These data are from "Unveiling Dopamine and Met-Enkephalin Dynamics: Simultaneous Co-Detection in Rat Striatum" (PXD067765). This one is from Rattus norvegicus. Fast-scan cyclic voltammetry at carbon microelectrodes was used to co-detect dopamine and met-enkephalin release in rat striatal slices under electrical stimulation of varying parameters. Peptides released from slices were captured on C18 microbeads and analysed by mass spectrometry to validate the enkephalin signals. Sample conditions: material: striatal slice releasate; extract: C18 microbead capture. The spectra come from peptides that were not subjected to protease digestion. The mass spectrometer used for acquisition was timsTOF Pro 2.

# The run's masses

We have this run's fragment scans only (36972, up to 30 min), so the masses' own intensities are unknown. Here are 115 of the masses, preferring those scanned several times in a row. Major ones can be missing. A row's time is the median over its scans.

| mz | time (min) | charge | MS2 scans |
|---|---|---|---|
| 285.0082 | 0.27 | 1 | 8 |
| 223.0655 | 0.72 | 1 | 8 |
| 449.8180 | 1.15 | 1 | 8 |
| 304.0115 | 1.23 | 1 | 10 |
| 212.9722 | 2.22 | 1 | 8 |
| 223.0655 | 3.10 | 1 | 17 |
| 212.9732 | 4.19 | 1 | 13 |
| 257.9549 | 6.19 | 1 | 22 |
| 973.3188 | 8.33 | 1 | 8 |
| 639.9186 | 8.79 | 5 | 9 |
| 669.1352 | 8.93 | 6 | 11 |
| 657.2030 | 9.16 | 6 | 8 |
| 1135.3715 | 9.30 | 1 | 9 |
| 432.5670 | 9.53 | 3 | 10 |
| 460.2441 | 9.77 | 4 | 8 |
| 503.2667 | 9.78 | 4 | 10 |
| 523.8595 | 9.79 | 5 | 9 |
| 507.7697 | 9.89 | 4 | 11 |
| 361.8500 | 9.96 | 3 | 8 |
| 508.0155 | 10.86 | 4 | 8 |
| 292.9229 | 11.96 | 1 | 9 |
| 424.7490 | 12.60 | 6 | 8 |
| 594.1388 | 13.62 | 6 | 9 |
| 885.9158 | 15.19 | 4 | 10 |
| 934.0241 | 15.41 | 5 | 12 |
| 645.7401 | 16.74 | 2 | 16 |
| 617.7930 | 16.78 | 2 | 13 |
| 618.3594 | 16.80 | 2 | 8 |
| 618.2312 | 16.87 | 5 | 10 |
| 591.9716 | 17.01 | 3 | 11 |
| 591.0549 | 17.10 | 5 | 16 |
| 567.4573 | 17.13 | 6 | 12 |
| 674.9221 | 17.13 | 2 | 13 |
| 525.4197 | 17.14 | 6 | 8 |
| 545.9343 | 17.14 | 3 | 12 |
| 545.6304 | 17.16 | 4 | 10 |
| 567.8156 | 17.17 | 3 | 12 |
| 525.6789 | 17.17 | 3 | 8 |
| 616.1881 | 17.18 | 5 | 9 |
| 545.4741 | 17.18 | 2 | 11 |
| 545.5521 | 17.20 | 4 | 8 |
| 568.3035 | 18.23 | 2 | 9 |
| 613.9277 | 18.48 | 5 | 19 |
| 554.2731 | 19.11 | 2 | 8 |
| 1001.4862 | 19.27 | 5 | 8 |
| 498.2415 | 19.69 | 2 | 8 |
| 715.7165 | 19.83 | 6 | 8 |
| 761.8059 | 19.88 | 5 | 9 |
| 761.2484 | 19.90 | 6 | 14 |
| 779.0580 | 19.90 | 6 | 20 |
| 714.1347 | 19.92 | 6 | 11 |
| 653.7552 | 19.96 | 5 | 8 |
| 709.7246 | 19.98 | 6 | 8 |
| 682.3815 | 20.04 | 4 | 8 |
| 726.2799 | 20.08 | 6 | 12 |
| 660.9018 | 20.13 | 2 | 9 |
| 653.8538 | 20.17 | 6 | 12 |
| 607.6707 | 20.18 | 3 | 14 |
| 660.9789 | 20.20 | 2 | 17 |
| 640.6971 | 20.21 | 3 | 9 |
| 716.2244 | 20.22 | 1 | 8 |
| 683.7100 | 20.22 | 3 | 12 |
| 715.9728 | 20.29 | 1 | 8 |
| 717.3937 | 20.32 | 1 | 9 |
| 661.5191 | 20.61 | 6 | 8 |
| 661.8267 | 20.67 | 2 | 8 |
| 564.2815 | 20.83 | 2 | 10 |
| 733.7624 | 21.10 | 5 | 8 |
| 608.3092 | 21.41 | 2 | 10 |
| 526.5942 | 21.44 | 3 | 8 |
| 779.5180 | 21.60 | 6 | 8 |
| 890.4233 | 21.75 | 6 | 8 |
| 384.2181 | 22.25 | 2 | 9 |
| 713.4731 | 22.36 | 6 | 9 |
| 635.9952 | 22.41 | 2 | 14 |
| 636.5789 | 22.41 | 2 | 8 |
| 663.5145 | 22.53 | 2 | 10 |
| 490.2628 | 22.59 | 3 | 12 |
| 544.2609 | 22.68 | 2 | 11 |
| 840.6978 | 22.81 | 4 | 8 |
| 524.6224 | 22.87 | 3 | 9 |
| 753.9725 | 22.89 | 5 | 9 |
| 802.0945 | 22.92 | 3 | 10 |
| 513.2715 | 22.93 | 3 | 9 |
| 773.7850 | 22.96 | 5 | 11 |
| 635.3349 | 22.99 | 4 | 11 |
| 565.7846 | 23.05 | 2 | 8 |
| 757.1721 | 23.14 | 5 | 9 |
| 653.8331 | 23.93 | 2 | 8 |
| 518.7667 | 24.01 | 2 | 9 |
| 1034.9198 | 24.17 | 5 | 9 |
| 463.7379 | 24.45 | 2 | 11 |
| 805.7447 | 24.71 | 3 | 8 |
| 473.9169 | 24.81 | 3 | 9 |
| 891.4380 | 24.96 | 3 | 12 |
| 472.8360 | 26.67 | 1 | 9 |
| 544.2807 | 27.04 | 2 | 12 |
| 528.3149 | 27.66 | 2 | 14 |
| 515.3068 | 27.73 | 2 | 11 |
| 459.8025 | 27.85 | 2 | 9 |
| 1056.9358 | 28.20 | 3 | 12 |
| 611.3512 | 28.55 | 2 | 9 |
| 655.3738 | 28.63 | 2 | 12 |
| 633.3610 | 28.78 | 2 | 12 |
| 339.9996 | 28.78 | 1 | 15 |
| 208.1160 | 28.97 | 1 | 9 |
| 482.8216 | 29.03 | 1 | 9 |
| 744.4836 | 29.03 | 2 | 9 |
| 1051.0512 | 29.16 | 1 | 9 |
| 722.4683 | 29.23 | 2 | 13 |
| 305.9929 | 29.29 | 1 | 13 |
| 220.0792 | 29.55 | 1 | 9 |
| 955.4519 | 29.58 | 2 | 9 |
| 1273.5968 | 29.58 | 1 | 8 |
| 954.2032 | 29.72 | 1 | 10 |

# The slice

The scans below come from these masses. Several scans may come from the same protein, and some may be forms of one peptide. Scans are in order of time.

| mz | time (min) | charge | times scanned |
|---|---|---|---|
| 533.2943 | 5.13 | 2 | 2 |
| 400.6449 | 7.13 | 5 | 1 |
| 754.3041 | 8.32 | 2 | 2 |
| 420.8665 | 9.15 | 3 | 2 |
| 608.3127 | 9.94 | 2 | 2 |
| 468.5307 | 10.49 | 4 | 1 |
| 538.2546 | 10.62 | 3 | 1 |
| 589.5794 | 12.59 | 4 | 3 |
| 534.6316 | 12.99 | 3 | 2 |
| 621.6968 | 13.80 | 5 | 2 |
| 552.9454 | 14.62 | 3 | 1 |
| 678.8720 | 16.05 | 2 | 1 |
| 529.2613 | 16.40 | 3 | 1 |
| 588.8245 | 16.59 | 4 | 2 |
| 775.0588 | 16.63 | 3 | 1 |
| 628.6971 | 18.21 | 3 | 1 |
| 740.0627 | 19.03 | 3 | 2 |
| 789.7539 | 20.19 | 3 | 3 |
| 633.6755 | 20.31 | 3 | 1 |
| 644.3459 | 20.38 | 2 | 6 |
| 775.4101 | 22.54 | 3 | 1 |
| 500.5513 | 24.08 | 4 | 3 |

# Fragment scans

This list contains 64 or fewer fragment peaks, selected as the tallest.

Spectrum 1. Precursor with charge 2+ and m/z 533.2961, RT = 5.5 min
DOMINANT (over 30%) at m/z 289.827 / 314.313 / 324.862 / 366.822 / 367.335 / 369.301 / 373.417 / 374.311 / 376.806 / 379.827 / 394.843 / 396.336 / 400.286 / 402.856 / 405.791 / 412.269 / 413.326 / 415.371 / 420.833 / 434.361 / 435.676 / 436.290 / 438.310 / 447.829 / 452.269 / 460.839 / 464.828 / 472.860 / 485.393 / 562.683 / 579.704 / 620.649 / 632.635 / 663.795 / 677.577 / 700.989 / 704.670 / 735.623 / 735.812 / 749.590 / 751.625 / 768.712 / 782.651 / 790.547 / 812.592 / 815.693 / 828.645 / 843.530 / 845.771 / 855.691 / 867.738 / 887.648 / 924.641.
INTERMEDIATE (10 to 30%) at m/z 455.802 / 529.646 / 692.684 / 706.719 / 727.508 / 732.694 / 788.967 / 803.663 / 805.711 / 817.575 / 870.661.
Peptide: none found

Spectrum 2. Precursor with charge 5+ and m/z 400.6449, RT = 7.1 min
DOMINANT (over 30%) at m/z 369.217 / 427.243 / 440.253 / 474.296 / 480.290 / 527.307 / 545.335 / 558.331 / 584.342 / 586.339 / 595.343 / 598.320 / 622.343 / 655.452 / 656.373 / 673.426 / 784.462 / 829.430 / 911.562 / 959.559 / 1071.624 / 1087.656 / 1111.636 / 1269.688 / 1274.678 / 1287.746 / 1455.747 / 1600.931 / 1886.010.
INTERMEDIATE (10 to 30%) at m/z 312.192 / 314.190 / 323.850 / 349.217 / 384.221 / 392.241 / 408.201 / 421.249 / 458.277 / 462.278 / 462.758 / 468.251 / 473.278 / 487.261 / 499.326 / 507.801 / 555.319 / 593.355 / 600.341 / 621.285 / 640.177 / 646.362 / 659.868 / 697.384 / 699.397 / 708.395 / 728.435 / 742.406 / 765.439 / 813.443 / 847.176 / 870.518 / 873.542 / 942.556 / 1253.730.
Peptide: KKAAGAGKVTKSAQKAQKAK, 0.90
Peak labels: 474.296 is y4+; 545.335 is y5+; 673.426 is y6+; 959.559 is y9+; 480.290 is y9++; 1087.656 is y10+; 1287.746 is y12+; 1600.931 is y16+; 584.342 is b7+; 784.462 is y7-NH3+; 586.339 is y11-NH3++; 728.435 is y14-NH3++

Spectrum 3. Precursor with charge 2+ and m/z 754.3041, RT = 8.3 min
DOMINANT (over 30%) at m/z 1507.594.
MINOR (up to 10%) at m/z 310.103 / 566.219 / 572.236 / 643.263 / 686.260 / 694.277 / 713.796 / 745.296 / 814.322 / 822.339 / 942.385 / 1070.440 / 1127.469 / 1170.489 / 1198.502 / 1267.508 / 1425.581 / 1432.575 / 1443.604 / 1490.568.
Peptide: PDSRDDQQQGASM(+15.99)G, 0.99
Peak labels: 310.103 is y3+; 566.219 is y6+; 694.277 is y7+; 822.339 is y8+; 686.260 is b6+; 814.322 is b7+; 942.385 is b8+; 1070.440 is b9+; 1127.469 is b10+; 1198.502 is b11+; 643.263 is b12++; 1432.575 is b13+; 1267.508 is b12-H2O+; 1170.489 is a11+; 745.296 is parent-H2O++; 1507.594 is parent+

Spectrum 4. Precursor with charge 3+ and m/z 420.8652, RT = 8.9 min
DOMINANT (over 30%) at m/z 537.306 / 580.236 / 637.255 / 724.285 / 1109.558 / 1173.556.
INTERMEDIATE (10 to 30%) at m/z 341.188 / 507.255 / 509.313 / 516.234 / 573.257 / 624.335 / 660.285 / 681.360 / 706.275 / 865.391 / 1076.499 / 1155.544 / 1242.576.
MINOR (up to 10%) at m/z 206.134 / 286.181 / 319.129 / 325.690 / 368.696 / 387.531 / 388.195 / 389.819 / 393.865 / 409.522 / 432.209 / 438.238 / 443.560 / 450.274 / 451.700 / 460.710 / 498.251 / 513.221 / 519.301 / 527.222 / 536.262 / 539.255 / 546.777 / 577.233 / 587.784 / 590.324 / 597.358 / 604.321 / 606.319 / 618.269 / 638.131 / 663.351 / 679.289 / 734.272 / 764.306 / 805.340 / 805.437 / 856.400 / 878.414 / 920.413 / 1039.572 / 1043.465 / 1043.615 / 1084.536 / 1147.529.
Peptide: SPRPVSGM(+15.99)ERE, 0.99
Peak labels: 580.236 is y4+; 637.255 is y5+; 319.129 is y5++; 724.285 is y6+; 920.413 is y8+; 460.710 is y8++; 1076.499 is y9+; 1173.556 is y10+; 341.188 is b3+; 438.238 is b4+; 537.306 is b5+; 624.335 is b6+; 681.360 is b7+; 516.234 is y4-CH4SO+; 573.257 is y5-CH4SO+; 660.285 is y6-CH4SO+; 706.275 is y6-H2O+; 805.340 is y7-H2O+; 856.400 is y8-CH4SO+; 451.700 is y8-H2O++; 1109.558 is y10-CH4SO+; 1155.544 is y10-H2O+; 519.301 is b5-H2O+; 606.319 is b6-H2O+; 663.351 is b7-H2O+; 509.313 is a5+; 450.274 is int(PRPV)

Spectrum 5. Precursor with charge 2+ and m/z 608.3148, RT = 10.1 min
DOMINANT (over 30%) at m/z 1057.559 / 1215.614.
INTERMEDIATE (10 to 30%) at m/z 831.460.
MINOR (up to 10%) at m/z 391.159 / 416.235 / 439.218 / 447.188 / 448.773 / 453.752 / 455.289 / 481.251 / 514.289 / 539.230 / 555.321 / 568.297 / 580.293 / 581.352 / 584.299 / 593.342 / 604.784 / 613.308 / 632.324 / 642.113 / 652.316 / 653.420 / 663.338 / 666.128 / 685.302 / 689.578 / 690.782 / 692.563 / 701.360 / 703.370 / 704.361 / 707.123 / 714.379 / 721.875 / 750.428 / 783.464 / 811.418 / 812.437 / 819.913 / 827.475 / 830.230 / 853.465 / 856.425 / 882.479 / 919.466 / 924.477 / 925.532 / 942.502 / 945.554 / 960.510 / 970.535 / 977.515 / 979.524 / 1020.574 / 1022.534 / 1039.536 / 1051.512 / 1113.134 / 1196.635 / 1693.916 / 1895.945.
Peptide: SAPEKARAASLD, 0.90; alternatively GTPEKASERAGL, 0.05
Different peptides fit this precursor.
Peak labels, assuming the first: 632.324 is y6+; 703.370 is y7+; 831.460 is y8+; 416.235 is y8++; 960.510 is y9+; 1057.559 is y10+; 584.299 is b6+; 882.479 is b9+; 942.502 is y9-H2O+; 1039.536 is y10-H2O+; 1215.614 is parent+

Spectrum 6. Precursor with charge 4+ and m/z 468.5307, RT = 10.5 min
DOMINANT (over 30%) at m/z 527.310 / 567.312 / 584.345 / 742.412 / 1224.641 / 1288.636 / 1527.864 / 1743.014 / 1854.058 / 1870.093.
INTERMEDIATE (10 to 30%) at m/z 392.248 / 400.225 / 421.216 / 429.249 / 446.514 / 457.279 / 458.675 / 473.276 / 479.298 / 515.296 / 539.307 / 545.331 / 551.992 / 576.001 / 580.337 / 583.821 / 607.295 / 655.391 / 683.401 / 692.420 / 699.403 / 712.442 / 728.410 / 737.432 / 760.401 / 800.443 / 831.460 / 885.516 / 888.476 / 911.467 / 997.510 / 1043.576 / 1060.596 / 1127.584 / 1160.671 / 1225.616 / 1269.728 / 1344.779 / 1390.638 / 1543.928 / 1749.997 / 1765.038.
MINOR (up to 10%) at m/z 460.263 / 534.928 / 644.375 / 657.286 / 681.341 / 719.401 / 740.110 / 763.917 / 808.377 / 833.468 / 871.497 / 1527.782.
Against scan 2, this peptide measures about 128.09 Da lighter. Recurring here: that scan's b7+. Shifted by that mass: scan 2's y6+ to 545.331 (y5+ here), y9+ to 831.460 (y8+ here).
Peptide: KKAAGAGKVTKSAQKAQKA, 0.98
Peak labels: 545.331 is y5+; 831.460 is y8+; 1060.596 is y10+; 580.337 is y11++; 644.375 is y12++; 1344.779 is y13+; 515.296 is y16+++; 1743.014 is y18+; 584.345 is b7+; 712.442 is b8+; 551.992 is b17+++; 1043.576 is y10-NH3+; 1269.728 is y12-H2O+; 699.403 is y14-H2O++; 728.410 is y15-NH3++; 763.917 is y16-NH3++; 567.312 is b7-NH3+; 1765.038 is b18-NH3+

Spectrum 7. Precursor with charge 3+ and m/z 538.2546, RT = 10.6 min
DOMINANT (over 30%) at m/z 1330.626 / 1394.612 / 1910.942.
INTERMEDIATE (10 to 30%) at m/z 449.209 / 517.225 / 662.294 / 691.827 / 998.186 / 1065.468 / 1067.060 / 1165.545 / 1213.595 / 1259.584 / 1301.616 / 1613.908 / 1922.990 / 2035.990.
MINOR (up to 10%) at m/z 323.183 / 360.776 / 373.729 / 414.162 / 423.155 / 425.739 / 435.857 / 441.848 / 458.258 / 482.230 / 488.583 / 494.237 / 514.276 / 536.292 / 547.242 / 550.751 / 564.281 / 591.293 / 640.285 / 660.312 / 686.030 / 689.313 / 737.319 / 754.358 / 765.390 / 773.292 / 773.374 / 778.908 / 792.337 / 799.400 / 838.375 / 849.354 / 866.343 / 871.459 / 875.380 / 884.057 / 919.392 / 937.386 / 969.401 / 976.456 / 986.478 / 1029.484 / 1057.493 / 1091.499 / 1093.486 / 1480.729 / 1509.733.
Peptide: TEVKSVEM(+15.99)HHEALS, 0.99
Peak labels: 969.401 is y8+; 691.827 is y12++; 458.258 is b4+; 773.374 is b7+; 1057.493 is b9+; 662.294 is b11++; 1394.612 is b12+; 754.358 is b13++; 1091.499 is y10-CH4SO+; 1259.584 is b11-CH4SO+; 1330.626 is b12-CH4SO+; 689.313 is b12-NH3++; 1029.484 is a9+

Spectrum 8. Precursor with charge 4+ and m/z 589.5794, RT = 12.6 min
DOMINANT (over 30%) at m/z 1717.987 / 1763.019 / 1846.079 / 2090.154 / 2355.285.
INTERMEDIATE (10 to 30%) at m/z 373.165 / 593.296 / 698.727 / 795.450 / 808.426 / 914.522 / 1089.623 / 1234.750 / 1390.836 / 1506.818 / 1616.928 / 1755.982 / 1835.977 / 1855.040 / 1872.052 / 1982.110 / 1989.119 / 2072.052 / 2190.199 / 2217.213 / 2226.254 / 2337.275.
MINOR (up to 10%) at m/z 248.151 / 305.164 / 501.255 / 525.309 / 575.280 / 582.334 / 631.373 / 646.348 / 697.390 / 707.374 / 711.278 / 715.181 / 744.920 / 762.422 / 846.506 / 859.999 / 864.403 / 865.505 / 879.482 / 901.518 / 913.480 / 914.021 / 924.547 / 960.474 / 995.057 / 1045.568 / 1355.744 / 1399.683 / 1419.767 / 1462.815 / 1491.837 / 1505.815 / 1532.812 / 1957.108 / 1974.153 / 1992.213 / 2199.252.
Peptide: HKTPEPVPRRTEITIVKPQE, 0.90
Peak labels: 373.165 is y3+; 501.255 is y4+; 1763.019 is y15+; 631.373 is y16+++; 1989.119 is y17+; 995.057 is y17++; 2090.154 is y18+; 1045.568 is y18++; 697.390 is y18+++; 593.296 is b5+; 1755.982 is b15+; 1855.040 is b16+; 582.334 is y5-H2O+; 248.151 is b2-H2O+; 575.280 is b5-H2O+; 762.422 is b13-H2O++; 2190.199 is b19-H2O+; 2355.285 is parent+

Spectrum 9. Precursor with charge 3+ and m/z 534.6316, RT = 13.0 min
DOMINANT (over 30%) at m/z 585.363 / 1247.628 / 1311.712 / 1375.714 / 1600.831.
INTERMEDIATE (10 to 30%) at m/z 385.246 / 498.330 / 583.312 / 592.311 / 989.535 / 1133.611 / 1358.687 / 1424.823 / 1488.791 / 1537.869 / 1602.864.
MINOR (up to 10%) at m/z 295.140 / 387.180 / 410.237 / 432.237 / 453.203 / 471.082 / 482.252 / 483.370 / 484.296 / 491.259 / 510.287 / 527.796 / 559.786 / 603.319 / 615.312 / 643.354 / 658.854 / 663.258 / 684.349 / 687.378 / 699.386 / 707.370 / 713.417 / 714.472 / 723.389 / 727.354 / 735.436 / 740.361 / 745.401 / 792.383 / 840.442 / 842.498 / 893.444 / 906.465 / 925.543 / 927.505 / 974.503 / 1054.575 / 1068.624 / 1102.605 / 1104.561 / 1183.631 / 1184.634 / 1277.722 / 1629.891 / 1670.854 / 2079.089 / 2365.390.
Peptide: ILKEEM(+15.99)EKSLPIR, 0.99
Peak labels: 385.246 is y3+; 498.330 is y4+; 585.363 is y5+; 842.498 is y7+; 989.535 is y8+; 559.786 is y9++; 1247.628 is y10+; 1375.714 is y11+; 1488.791 is y12+; 484.296 is b4+; 1104.561 is b9+; 925.543 is y8-CH4SO+; 1054.575 is y9-CH4SO+; 527.796 is y9-CH4SO++; 1183.631 is y10-CH4SO+; 615.312 is y10-H2O++; 1311.712 is y11-CH4SO+; 1358.687 is y11-NH3+; 387.180 is int(KEE); 1184.634 is y10-CH4SO+ isotope

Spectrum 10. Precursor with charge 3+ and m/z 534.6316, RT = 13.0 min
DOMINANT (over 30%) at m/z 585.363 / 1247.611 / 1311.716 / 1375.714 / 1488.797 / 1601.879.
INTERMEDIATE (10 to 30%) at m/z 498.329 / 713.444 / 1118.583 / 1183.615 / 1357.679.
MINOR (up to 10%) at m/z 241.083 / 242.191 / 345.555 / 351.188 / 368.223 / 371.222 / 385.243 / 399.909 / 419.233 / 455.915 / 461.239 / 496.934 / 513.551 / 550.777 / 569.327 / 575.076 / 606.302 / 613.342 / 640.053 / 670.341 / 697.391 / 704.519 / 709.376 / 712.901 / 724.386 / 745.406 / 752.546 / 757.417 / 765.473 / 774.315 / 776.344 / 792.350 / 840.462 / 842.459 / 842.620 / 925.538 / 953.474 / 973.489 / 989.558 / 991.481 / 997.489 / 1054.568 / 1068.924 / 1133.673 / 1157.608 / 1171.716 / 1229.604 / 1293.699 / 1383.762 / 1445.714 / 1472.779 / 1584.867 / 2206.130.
Same precursor as scan 9 and at about the same time. Shared peaks include that scan's y3+, y4+, y5+, y10+, y11+ and y12+.
Peptide: ILKEEM(+15.99)EKSLPIR, 0.99
Peak labels: 385.243 is y3+; 498.329 is y4+; 585.363 is y5+; 713.444 is y6+; 989.558 is y8+; 1118.583 is y9+; 1247.611 is y10+; 1375.714 is y11+; 1488.797 is y12+; 496.934 is y12+++; 613.342 is b5+; 368.223 is y3-NH3+; 925.538 is y8-CH4SO+; 1054.568 is y9-CH4SO+; 550.777 is y9-H2O++; 1183.615 is y10-CH4SO+; 1229.604 is y10-H2O+; 1311.716 is y11-CH4SO+; 1357.679 is y11-H2O+; 1601.879 is parent+; 371.222 is int(LKE)

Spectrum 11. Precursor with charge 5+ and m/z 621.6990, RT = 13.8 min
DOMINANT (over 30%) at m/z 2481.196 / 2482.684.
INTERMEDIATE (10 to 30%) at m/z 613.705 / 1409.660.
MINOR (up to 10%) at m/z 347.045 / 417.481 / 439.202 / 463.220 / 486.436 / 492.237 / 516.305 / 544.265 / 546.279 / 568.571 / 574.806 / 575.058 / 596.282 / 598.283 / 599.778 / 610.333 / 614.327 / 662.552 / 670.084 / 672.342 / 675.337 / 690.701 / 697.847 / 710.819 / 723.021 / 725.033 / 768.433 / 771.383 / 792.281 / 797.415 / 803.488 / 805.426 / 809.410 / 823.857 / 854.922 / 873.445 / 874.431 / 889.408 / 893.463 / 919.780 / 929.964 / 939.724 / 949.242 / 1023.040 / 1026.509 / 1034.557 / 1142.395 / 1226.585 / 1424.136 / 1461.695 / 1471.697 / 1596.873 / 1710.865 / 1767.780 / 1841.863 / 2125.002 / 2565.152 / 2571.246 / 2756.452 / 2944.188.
Peptide: no peptide assigned

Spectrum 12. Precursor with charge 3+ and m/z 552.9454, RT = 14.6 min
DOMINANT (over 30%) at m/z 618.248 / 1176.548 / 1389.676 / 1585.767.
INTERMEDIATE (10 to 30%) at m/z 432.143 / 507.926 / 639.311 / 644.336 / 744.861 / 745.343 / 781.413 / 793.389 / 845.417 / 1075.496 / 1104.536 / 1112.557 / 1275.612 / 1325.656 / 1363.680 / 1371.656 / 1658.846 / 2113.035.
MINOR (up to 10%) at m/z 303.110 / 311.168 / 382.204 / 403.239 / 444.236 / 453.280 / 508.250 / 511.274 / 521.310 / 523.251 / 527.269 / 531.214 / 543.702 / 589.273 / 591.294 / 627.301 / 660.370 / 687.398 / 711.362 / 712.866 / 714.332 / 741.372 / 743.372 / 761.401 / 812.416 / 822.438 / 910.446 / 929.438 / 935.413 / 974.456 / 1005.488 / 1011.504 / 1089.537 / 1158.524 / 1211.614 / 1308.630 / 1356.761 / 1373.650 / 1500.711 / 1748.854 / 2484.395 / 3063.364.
Peptide: APVNVTTEVKSVEM(+15.99)H, 0.99
Peak labels: 303.110 is y2+; 432.143 is y3+; 531.214 is y4+; 618.248 is y5+; 845.417 is y7+; 974.456 is y8+; 1075.496 is y9+; 1176.548 is y10+; 1275.612 is y11+; 1389.676 is y12+; 744.861 is y13++; 1585.767 is y14+; 793.389 is y14++; 382.204 is b4+; 812.416 is b8+; 781.413 is y7-CH4SO+; 910.446 is y8-CH4SO+; 1011.504 is y9-CH4SO+; 1112.557 is y10-CH4SO+; 1158.524 is y10-H2O+; 1211.614 is y11-CH4SO+; 1325.656 is y12-CH4SO+; 1371.656 is y12-H2O+; 712.866 is y13-CH4SO++; 761.401 is y14-CH4SO++; 511.274 is b10-H2O++; 311.168 is int(PVN); 444.236 is int(EVKS)

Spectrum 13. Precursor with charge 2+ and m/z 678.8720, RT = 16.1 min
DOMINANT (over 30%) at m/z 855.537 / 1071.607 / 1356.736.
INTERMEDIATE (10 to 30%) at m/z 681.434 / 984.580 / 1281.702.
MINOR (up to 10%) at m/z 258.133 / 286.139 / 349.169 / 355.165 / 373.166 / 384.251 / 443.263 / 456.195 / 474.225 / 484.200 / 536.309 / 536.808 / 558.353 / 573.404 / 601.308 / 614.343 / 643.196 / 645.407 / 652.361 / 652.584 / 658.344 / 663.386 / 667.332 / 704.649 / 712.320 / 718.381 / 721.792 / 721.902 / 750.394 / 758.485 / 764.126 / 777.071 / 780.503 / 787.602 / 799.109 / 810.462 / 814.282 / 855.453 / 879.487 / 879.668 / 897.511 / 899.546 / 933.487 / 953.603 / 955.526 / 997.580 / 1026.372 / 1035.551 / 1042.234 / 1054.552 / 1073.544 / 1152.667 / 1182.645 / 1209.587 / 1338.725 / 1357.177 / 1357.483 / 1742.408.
Peptide: (+42.01)-SGVSEPLSRVKVG, 0.99
Peak labels: 645.407 is y6+; 758.485 is y7+; 855.537 is y8+; 984.580 is y9+; 1071.607 is y10+; 536.309 is y10++; 614.343 is y12++; 286.139 is b3+; 373.166 is b4+; 1054.552 is b10+; 1182.645 is b11+; 1281.702 is b12+; 1152.667 is y11-H2O+; 355.165 is b4-H2O+; 484.200 is b5-H2O+; 1356.736 is parent+; 681.434 is int(PLSRVK)

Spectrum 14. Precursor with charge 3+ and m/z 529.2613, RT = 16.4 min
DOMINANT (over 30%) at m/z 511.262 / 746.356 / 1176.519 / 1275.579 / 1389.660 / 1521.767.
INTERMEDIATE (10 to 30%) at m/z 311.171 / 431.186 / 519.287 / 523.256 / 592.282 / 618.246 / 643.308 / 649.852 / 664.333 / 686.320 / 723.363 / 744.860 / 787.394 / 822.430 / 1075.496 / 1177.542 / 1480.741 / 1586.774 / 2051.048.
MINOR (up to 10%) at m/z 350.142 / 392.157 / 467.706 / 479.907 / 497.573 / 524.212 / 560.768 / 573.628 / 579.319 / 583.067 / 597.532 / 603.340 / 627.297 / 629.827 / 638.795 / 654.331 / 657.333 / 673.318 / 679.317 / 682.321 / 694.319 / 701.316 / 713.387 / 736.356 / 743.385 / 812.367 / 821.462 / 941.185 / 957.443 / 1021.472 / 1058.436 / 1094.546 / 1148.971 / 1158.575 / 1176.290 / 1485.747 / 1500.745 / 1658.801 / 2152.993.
Against scan 12, this peptide measures about 71.05 Da lighter. The peaks in common include that scan's y5+, y9+, y12+ and y13++.
Peptide: PVNVTTEVKSVEM(+15.99)H, 0.99
Peak labels: 618.246 is y5+; 746.356 is y6+; 1075.496 is y9+; 1176.519 is y10+; 1275.579 is y11+; 1389.660 is y12+; 744.860 is y13++; 311.171 is b3+; 511.262 is b5+; 957.443 is y8-NH3+; 1058.436 is y9-NH3+; 1158.575 is y10-H2O+; 629.827 is y11-NH3++; 686.320 is y12-H2O++; 736.356 is y13-NH3++; 723.363 is b7-H2O+; 822.430 is b8-H2O+; 519.287 is b10-H2O++; 523.256 is parent-H2O+++; 1177.542 is y10+ isotope

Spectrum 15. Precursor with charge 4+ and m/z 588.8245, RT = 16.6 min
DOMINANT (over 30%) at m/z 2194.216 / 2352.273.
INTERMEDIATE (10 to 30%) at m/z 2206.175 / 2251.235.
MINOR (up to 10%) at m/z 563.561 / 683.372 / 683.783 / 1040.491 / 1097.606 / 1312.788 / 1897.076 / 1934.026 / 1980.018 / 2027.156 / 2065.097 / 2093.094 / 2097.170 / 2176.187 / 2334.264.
Peptide: TGPAEARELDASRREVIQILK, 0.90
Peak labels: 1312.788 is y11+; 1897.076 is y16+; 2097.170 is y18+; 2194.216 is y19+; 1097.606 is y19++; 2251.235 is y20+; 563.561 is y20++++; 1040.491 is b10+; 1980.018 is b18+; 2093.094 is b19+; 2206.175 is b20+; 2176.187 is y19-H2O+; 2065.097 is a19+; 2352.273 is parent+

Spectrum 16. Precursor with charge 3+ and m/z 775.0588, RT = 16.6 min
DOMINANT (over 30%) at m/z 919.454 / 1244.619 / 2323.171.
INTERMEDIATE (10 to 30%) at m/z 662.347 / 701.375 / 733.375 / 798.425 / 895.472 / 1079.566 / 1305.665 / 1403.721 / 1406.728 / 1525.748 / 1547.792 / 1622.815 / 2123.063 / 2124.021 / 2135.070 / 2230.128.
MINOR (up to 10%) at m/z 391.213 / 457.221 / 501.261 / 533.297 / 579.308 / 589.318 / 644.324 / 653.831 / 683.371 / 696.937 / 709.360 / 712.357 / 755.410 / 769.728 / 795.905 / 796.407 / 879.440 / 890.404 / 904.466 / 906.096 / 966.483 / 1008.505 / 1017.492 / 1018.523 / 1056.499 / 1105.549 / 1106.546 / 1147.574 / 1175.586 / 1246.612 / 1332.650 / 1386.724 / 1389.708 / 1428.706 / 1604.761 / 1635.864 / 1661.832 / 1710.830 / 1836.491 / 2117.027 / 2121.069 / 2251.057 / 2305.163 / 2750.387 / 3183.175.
Peptide: LSPKSTSPPPSPEVWAESRTLG, 0.99
Peak labels: 533.297 is y5+; 662.347 is y6+; 733.375 is y7+; 919.454 is y8+; 1018.523 is y9+; 1147.574 is y10+; 1244.619 is y11+; 1428.706 is y13+; 1525.748 is y14+; 1622.815 is y15+; 2123.063 is y20+; 1105.549 is y21++; 701.375 is b7+; 798.425 is b8+; 895.472 is b9+; 1079.566 is b11+; 1305.665 is b13+; 795.905 is b15++; 1661.832 is b16+; 1017.492 is b19++; 2135.070 is b20+; 644.324 is y6-H2O+; 501.261 is y9-NH3++; 1604.761 is y15-H2O+; 683.371 is b7-H2O+; 391.213 is b8-NH3++; 1386.724 is b14-H2O+; 1008.505 is b19-H2O++; 2117.027 is b20-H2O+; 2230.128 is b21-H2O+; 2323.171 is parent+

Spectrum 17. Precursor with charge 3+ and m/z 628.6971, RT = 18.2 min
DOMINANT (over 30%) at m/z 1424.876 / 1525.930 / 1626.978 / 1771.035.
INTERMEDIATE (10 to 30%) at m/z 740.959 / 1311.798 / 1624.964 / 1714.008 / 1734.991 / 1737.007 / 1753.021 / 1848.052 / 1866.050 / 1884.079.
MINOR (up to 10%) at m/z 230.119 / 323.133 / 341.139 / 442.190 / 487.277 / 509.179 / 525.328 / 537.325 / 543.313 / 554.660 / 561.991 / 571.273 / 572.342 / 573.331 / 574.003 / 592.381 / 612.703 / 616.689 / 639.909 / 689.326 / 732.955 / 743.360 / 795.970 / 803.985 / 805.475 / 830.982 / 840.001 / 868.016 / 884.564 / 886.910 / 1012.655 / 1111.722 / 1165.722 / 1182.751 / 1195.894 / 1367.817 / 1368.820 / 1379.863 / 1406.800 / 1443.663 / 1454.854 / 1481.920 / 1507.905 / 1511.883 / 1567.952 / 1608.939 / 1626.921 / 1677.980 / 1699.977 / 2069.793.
Peptide: (+42.01)-AGSTTIEAVKRKIQVLQ, 0.99
Peak labels: 487.277 is y4+; 884.564 is y7+; 1012.655 is y8+; 1111.722 is y9+; 1182.751 is y10+; 1311.798 is y11+; 1424.876 is y12+; 1525.930 is y13+; 1626.978 is y14+; 1714.008 is y15+; 1771.035 is y16+; 1165.722 is y10-NH3+; 1608.939 is y14-H2O+; 805.475 is y14-NH3++; 1753.021 is y16-H2O+; 341.139 is b4-H2O+; 442.190 is b5-H2O+; 1884.079 is parent+

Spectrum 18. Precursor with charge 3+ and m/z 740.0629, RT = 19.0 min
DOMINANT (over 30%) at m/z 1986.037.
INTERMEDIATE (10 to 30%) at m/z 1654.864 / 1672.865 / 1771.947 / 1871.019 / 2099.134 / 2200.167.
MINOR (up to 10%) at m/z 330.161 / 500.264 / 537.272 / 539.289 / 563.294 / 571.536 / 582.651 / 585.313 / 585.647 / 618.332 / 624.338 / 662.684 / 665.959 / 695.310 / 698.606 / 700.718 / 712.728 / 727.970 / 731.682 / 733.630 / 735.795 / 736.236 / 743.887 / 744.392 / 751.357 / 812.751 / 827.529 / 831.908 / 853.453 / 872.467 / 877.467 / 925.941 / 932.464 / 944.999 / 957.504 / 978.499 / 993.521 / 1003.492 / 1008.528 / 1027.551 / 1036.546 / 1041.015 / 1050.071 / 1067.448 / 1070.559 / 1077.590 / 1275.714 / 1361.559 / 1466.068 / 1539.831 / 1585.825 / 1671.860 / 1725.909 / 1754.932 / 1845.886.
Peptide: GKLTGM(+15.99)AFRVPTPNVSVVDLT, 0.99
Peak labels: 978.499 is b9+; 1077.590 is b10+; 539.289 is b10++; 1275.714 is b12+; 743.887 is b14++; 1585.825 is b15+; 1672.865 is b16+; 1771.947 is b17+; 1871.019 is b18+; 1986.037 is b19+; 993.521 is b19++; 2099.134 is b20+; 1050.071 is b20++; 330.161 is y3-H2O+; 1027.551 is y10-NH3+; 872.467 is y16-H2O++; 1008.528 is y19-NH3++; 1654.864 is b16-H2O+; 1754.932 is b17-NH3+; 877.467 is b17-H2O++

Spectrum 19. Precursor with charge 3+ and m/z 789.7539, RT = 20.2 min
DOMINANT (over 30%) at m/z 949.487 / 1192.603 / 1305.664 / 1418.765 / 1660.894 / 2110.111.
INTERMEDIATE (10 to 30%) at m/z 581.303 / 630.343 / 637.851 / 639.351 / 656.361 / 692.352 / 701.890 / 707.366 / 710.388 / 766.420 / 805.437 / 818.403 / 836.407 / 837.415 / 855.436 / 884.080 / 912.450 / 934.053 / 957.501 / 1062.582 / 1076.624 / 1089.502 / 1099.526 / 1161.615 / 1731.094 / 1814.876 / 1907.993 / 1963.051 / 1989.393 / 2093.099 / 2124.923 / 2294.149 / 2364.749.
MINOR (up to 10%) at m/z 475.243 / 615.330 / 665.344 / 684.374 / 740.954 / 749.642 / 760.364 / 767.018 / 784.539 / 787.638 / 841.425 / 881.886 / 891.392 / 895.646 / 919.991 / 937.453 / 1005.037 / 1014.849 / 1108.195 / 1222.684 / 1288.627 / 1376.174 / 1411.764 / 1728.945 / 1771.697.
Peptide: GSPQSKHLIEDLIIESSKFPAA, 0.90
Peak labels: 707.366 is y7+; 836.407 is y8+; 949.487 is y9+; 475.243 is y9++; 1062.582 is y10+; 710.388 is y13++; 1192.603 is b11+; 1305.664 is b12+; 1418.765 is b13+; 766.420 is b14++; 1660.894 is b15+; 1963.051 is b18+; 2110.111 is b19+; 818.403 is b8-NH3+; 1288.627 is b12-NH3+; 2093.099 is b19-NH3+

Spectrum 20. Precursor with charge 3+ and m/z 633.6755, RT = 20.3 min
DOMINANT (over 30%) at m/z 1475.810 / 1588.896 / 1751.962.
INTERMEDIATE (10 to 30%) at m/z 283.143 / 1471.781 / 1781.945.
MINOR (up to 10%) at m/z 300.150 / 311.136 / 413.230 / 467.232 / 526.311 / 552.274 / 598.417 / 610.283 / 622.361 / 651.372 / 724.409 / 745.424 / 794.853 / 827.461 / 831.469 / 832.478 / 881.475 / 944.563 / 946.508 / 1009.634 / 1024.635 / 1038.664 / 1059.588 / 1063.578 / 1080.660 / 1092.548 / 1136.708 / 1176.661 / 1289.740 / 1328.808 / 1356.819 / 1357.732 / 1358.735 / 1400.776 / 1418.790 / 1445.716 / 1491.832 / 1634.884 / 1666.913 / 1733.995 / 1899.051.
Peptide: FYIGEIIGKRGIVGYDV, 0.99
Peak labels: 1063.578 is y10+; 1176.661 is y11+; 1289.740 is y12+; 1418.790 is y13+; 1475.810 is y14+; 1588.896 is y15+; 1751.962 is y16+; 311.136 is b2+; 610.283 is b5+; 1666.913 is b15+; 1781.945 is b16+; 1400.776 is y13-H2O+; 283.143 is a2+; 300.150 is int(IGE); 413.230 is int(IGEI)

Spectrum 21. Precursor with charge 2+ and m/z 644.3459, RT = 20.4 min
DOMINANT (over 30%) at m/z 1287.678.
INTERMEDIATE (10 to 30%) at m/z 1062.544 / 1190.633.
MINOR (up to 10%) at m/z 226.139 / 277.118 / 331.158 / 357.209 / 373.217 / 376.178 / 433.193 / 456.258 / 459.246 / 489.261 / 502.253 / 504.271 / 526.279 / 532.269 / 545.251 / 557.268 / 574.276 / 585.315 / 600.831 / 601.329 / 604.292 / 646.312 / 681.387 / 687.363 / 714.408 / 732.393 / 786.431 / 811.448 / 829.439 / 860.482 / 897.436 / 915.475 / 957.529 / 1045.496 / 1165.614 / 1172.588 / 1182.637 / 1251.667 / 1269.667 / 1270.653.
Peptide: PKFEVLDKPQS, 0.99
Peak labels: 331.158 is y3+; 459.246 is y4+; 574.276 is y5+; 687.363 is y6+; 786.431 is y7+; 915.475 is y8+; 1062.544 is y9+; 1190.633 is y10+; 373.217 is b3+; 502.253 is b4+; 601.329 is b5+; 714.408 is b6+; 829.439 is b7+; 957.529 is b8+; 1182.637 is b10+; 1045.496 is y9-NH3+; 1165.614 is b10-NH3+; 1287.678 is parent+; 277.118 is int(FE); 357.209 is int(LDK); 376.178 is int(FEV); 489.261 is int(FEVL); 504.271 is int(KFEV)

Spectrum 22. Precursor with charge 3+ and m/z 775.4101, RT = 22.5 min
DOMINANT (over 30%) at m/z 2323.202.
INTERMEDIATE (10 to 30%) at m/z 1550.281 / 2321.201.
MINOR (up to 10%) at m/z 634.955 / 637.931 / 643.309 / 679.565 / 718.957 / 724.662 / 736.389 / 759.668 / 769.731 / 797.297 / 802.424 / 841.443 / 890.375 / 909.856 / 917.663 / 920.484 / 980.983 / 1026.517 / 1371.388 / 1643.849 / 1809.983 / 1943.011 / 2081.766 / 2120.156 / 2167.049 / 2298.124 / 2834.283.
Peptide: unknown

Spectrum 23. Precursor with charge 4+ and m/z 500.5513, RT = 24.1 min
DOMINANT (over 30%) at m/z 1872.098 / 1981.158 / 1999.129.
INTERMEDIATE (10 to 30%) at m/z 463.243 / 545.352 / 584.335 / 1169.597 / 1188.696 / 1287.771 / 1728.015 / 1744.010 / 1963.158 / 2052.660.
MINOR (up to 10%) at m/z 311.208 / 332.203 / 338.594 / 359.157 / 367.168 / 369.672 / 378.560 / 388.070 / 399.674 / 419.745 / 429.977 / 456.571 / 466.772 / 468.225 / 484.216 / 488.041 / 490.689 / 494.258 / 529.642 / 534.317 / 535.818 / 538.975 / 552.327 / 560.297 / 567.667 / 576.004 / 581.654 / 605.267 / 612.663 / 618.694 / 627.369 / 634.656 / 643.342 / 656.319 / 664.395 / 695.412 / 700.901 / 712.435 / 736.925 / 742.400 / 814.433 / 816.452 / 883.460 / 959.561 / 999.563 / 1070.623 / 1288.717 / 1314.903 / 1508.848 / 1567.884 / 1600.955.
The same neutral mass as scan 2, in a different charge state, but 17 min later. Recurring here: that scan's b7+, y9+, y12+ and y16+.
Peptide: KKAAGAGKVTKSAQKAQKAK, 0.90
Peak labels: 545.352 is y5+; 959.561 is y9+; 1188.696 is y11+; 1287.771 is y12+; 736.925 is y14++; 1600.955 is y16+; 534.317 is y16+++; 581.654 is y18+++; 584.335 is b7+; 712.435 is b8+; 1070.623 is y10-NH3+; 535.818 is y10-NH3++; 311.208 is b3-NH3+; 695.412 is b8-NH3+; 1508.848 is b16-NH3+

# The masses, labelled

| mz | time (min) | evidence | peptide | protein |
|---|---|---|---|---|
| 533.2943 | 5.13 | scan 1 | not assigned | - |
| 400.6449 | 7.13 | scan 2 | KKAAGAGKVTKSAQKAQKAK | Eef1a1 |
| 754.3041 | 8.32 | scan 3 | PDSRDDQQQGASM(+15.99)G | Acsbg1 |
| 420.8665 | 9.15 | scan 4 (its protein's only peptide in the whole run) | SPRPVSGM(+15.99)ERE | Csnk1d (rests on one peptide) |
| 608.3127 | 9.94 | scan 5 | SAPEKARAASLD | Acsbg1 |
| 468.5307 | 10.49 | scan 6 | KKAAGAGKVTKSAQKAQKA | Eef1a1 |
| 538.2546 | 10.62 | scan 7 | TEVKSVEM(+15.99)HHEALS | Eef1a1 (or a close relative) |
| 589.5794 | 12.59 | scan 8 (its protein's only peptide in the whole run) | HKTPEPVPRRTEITIVKPQE | Septin9 (rests on one peptide) |
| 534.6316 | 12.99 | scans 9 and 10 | ILKEEM(+15.99)EKSLPIR | Dmtn |
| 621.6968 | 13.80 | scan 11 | not assigned | - |
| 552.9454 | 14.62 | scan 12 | APVNVTTEVKSVEM(+15.99)H | Eef1a1 |
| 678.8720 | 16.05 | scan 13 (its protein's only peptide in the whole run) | (+42.01)-SGVSEPLSRVKVG | Ptk2b (rests on one peptide) |
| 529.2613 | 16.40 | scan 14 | PVNVTTEVKSVEM(+15.99)H | Eef1a1 |
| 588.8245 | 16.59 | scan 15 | TGPAEARELDASRREVIQILK | Slc8a2 |
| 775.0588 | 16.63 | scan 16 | LSPKSTSPPPSPEVWAESRTLG | Dmtn |
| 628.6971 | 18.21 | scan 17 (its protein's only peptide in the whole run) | (+42.01)-AGSTTIEAVKRKIQVLQ | Tpm3 (rests on one peptide) |
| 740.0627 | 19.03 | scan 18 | GKLTGM(+15.99)AFRVPTPNVSVVDLT | Gapdh (or a close relative) |
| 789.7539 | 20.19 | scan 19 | GSPQSKHLIEDLIIESSKFPAA | Dmtn |
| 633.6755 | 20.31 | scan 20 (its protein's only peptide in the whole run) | FYIGEIIGKRGIVGYDV | Atp5mg (rests on one peptide) |
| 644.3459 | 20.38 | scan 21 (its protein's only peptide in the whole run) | PKFEVLDKPQS | Atp5pf (rests on one peptide) |
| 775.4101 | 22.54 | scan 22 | not assigned | - |
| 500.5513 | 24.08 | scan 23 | KKAAGAGKVTKSAQKAQKAK | Eef1a1 |

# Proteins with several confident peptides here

- Scans 2, 6, 7, 12, 14 and 23: 5 peptides of Elongation factor 1-alpha 1 (Eef1a1, P62630). These scans cover residues 281-300 and 443-462 of its 462 residues. 1 of the peptides could also come from a close relative.
- Scans 3 and 5: 2 peptides of Long-chain-fatty-acid--CoA ligase ACSBG1 (Acsbg1, Q924N5). These scans cover residues 19-32 and 61-72 of its 721 residues.
- Scans 9, 10, 16 and 19: 3 peptides of Dematin actin binding protein (Dmtn, A0A8I6AT61). These scans cover residues 86-107, 155-176 and 252-264 of its 405 residues.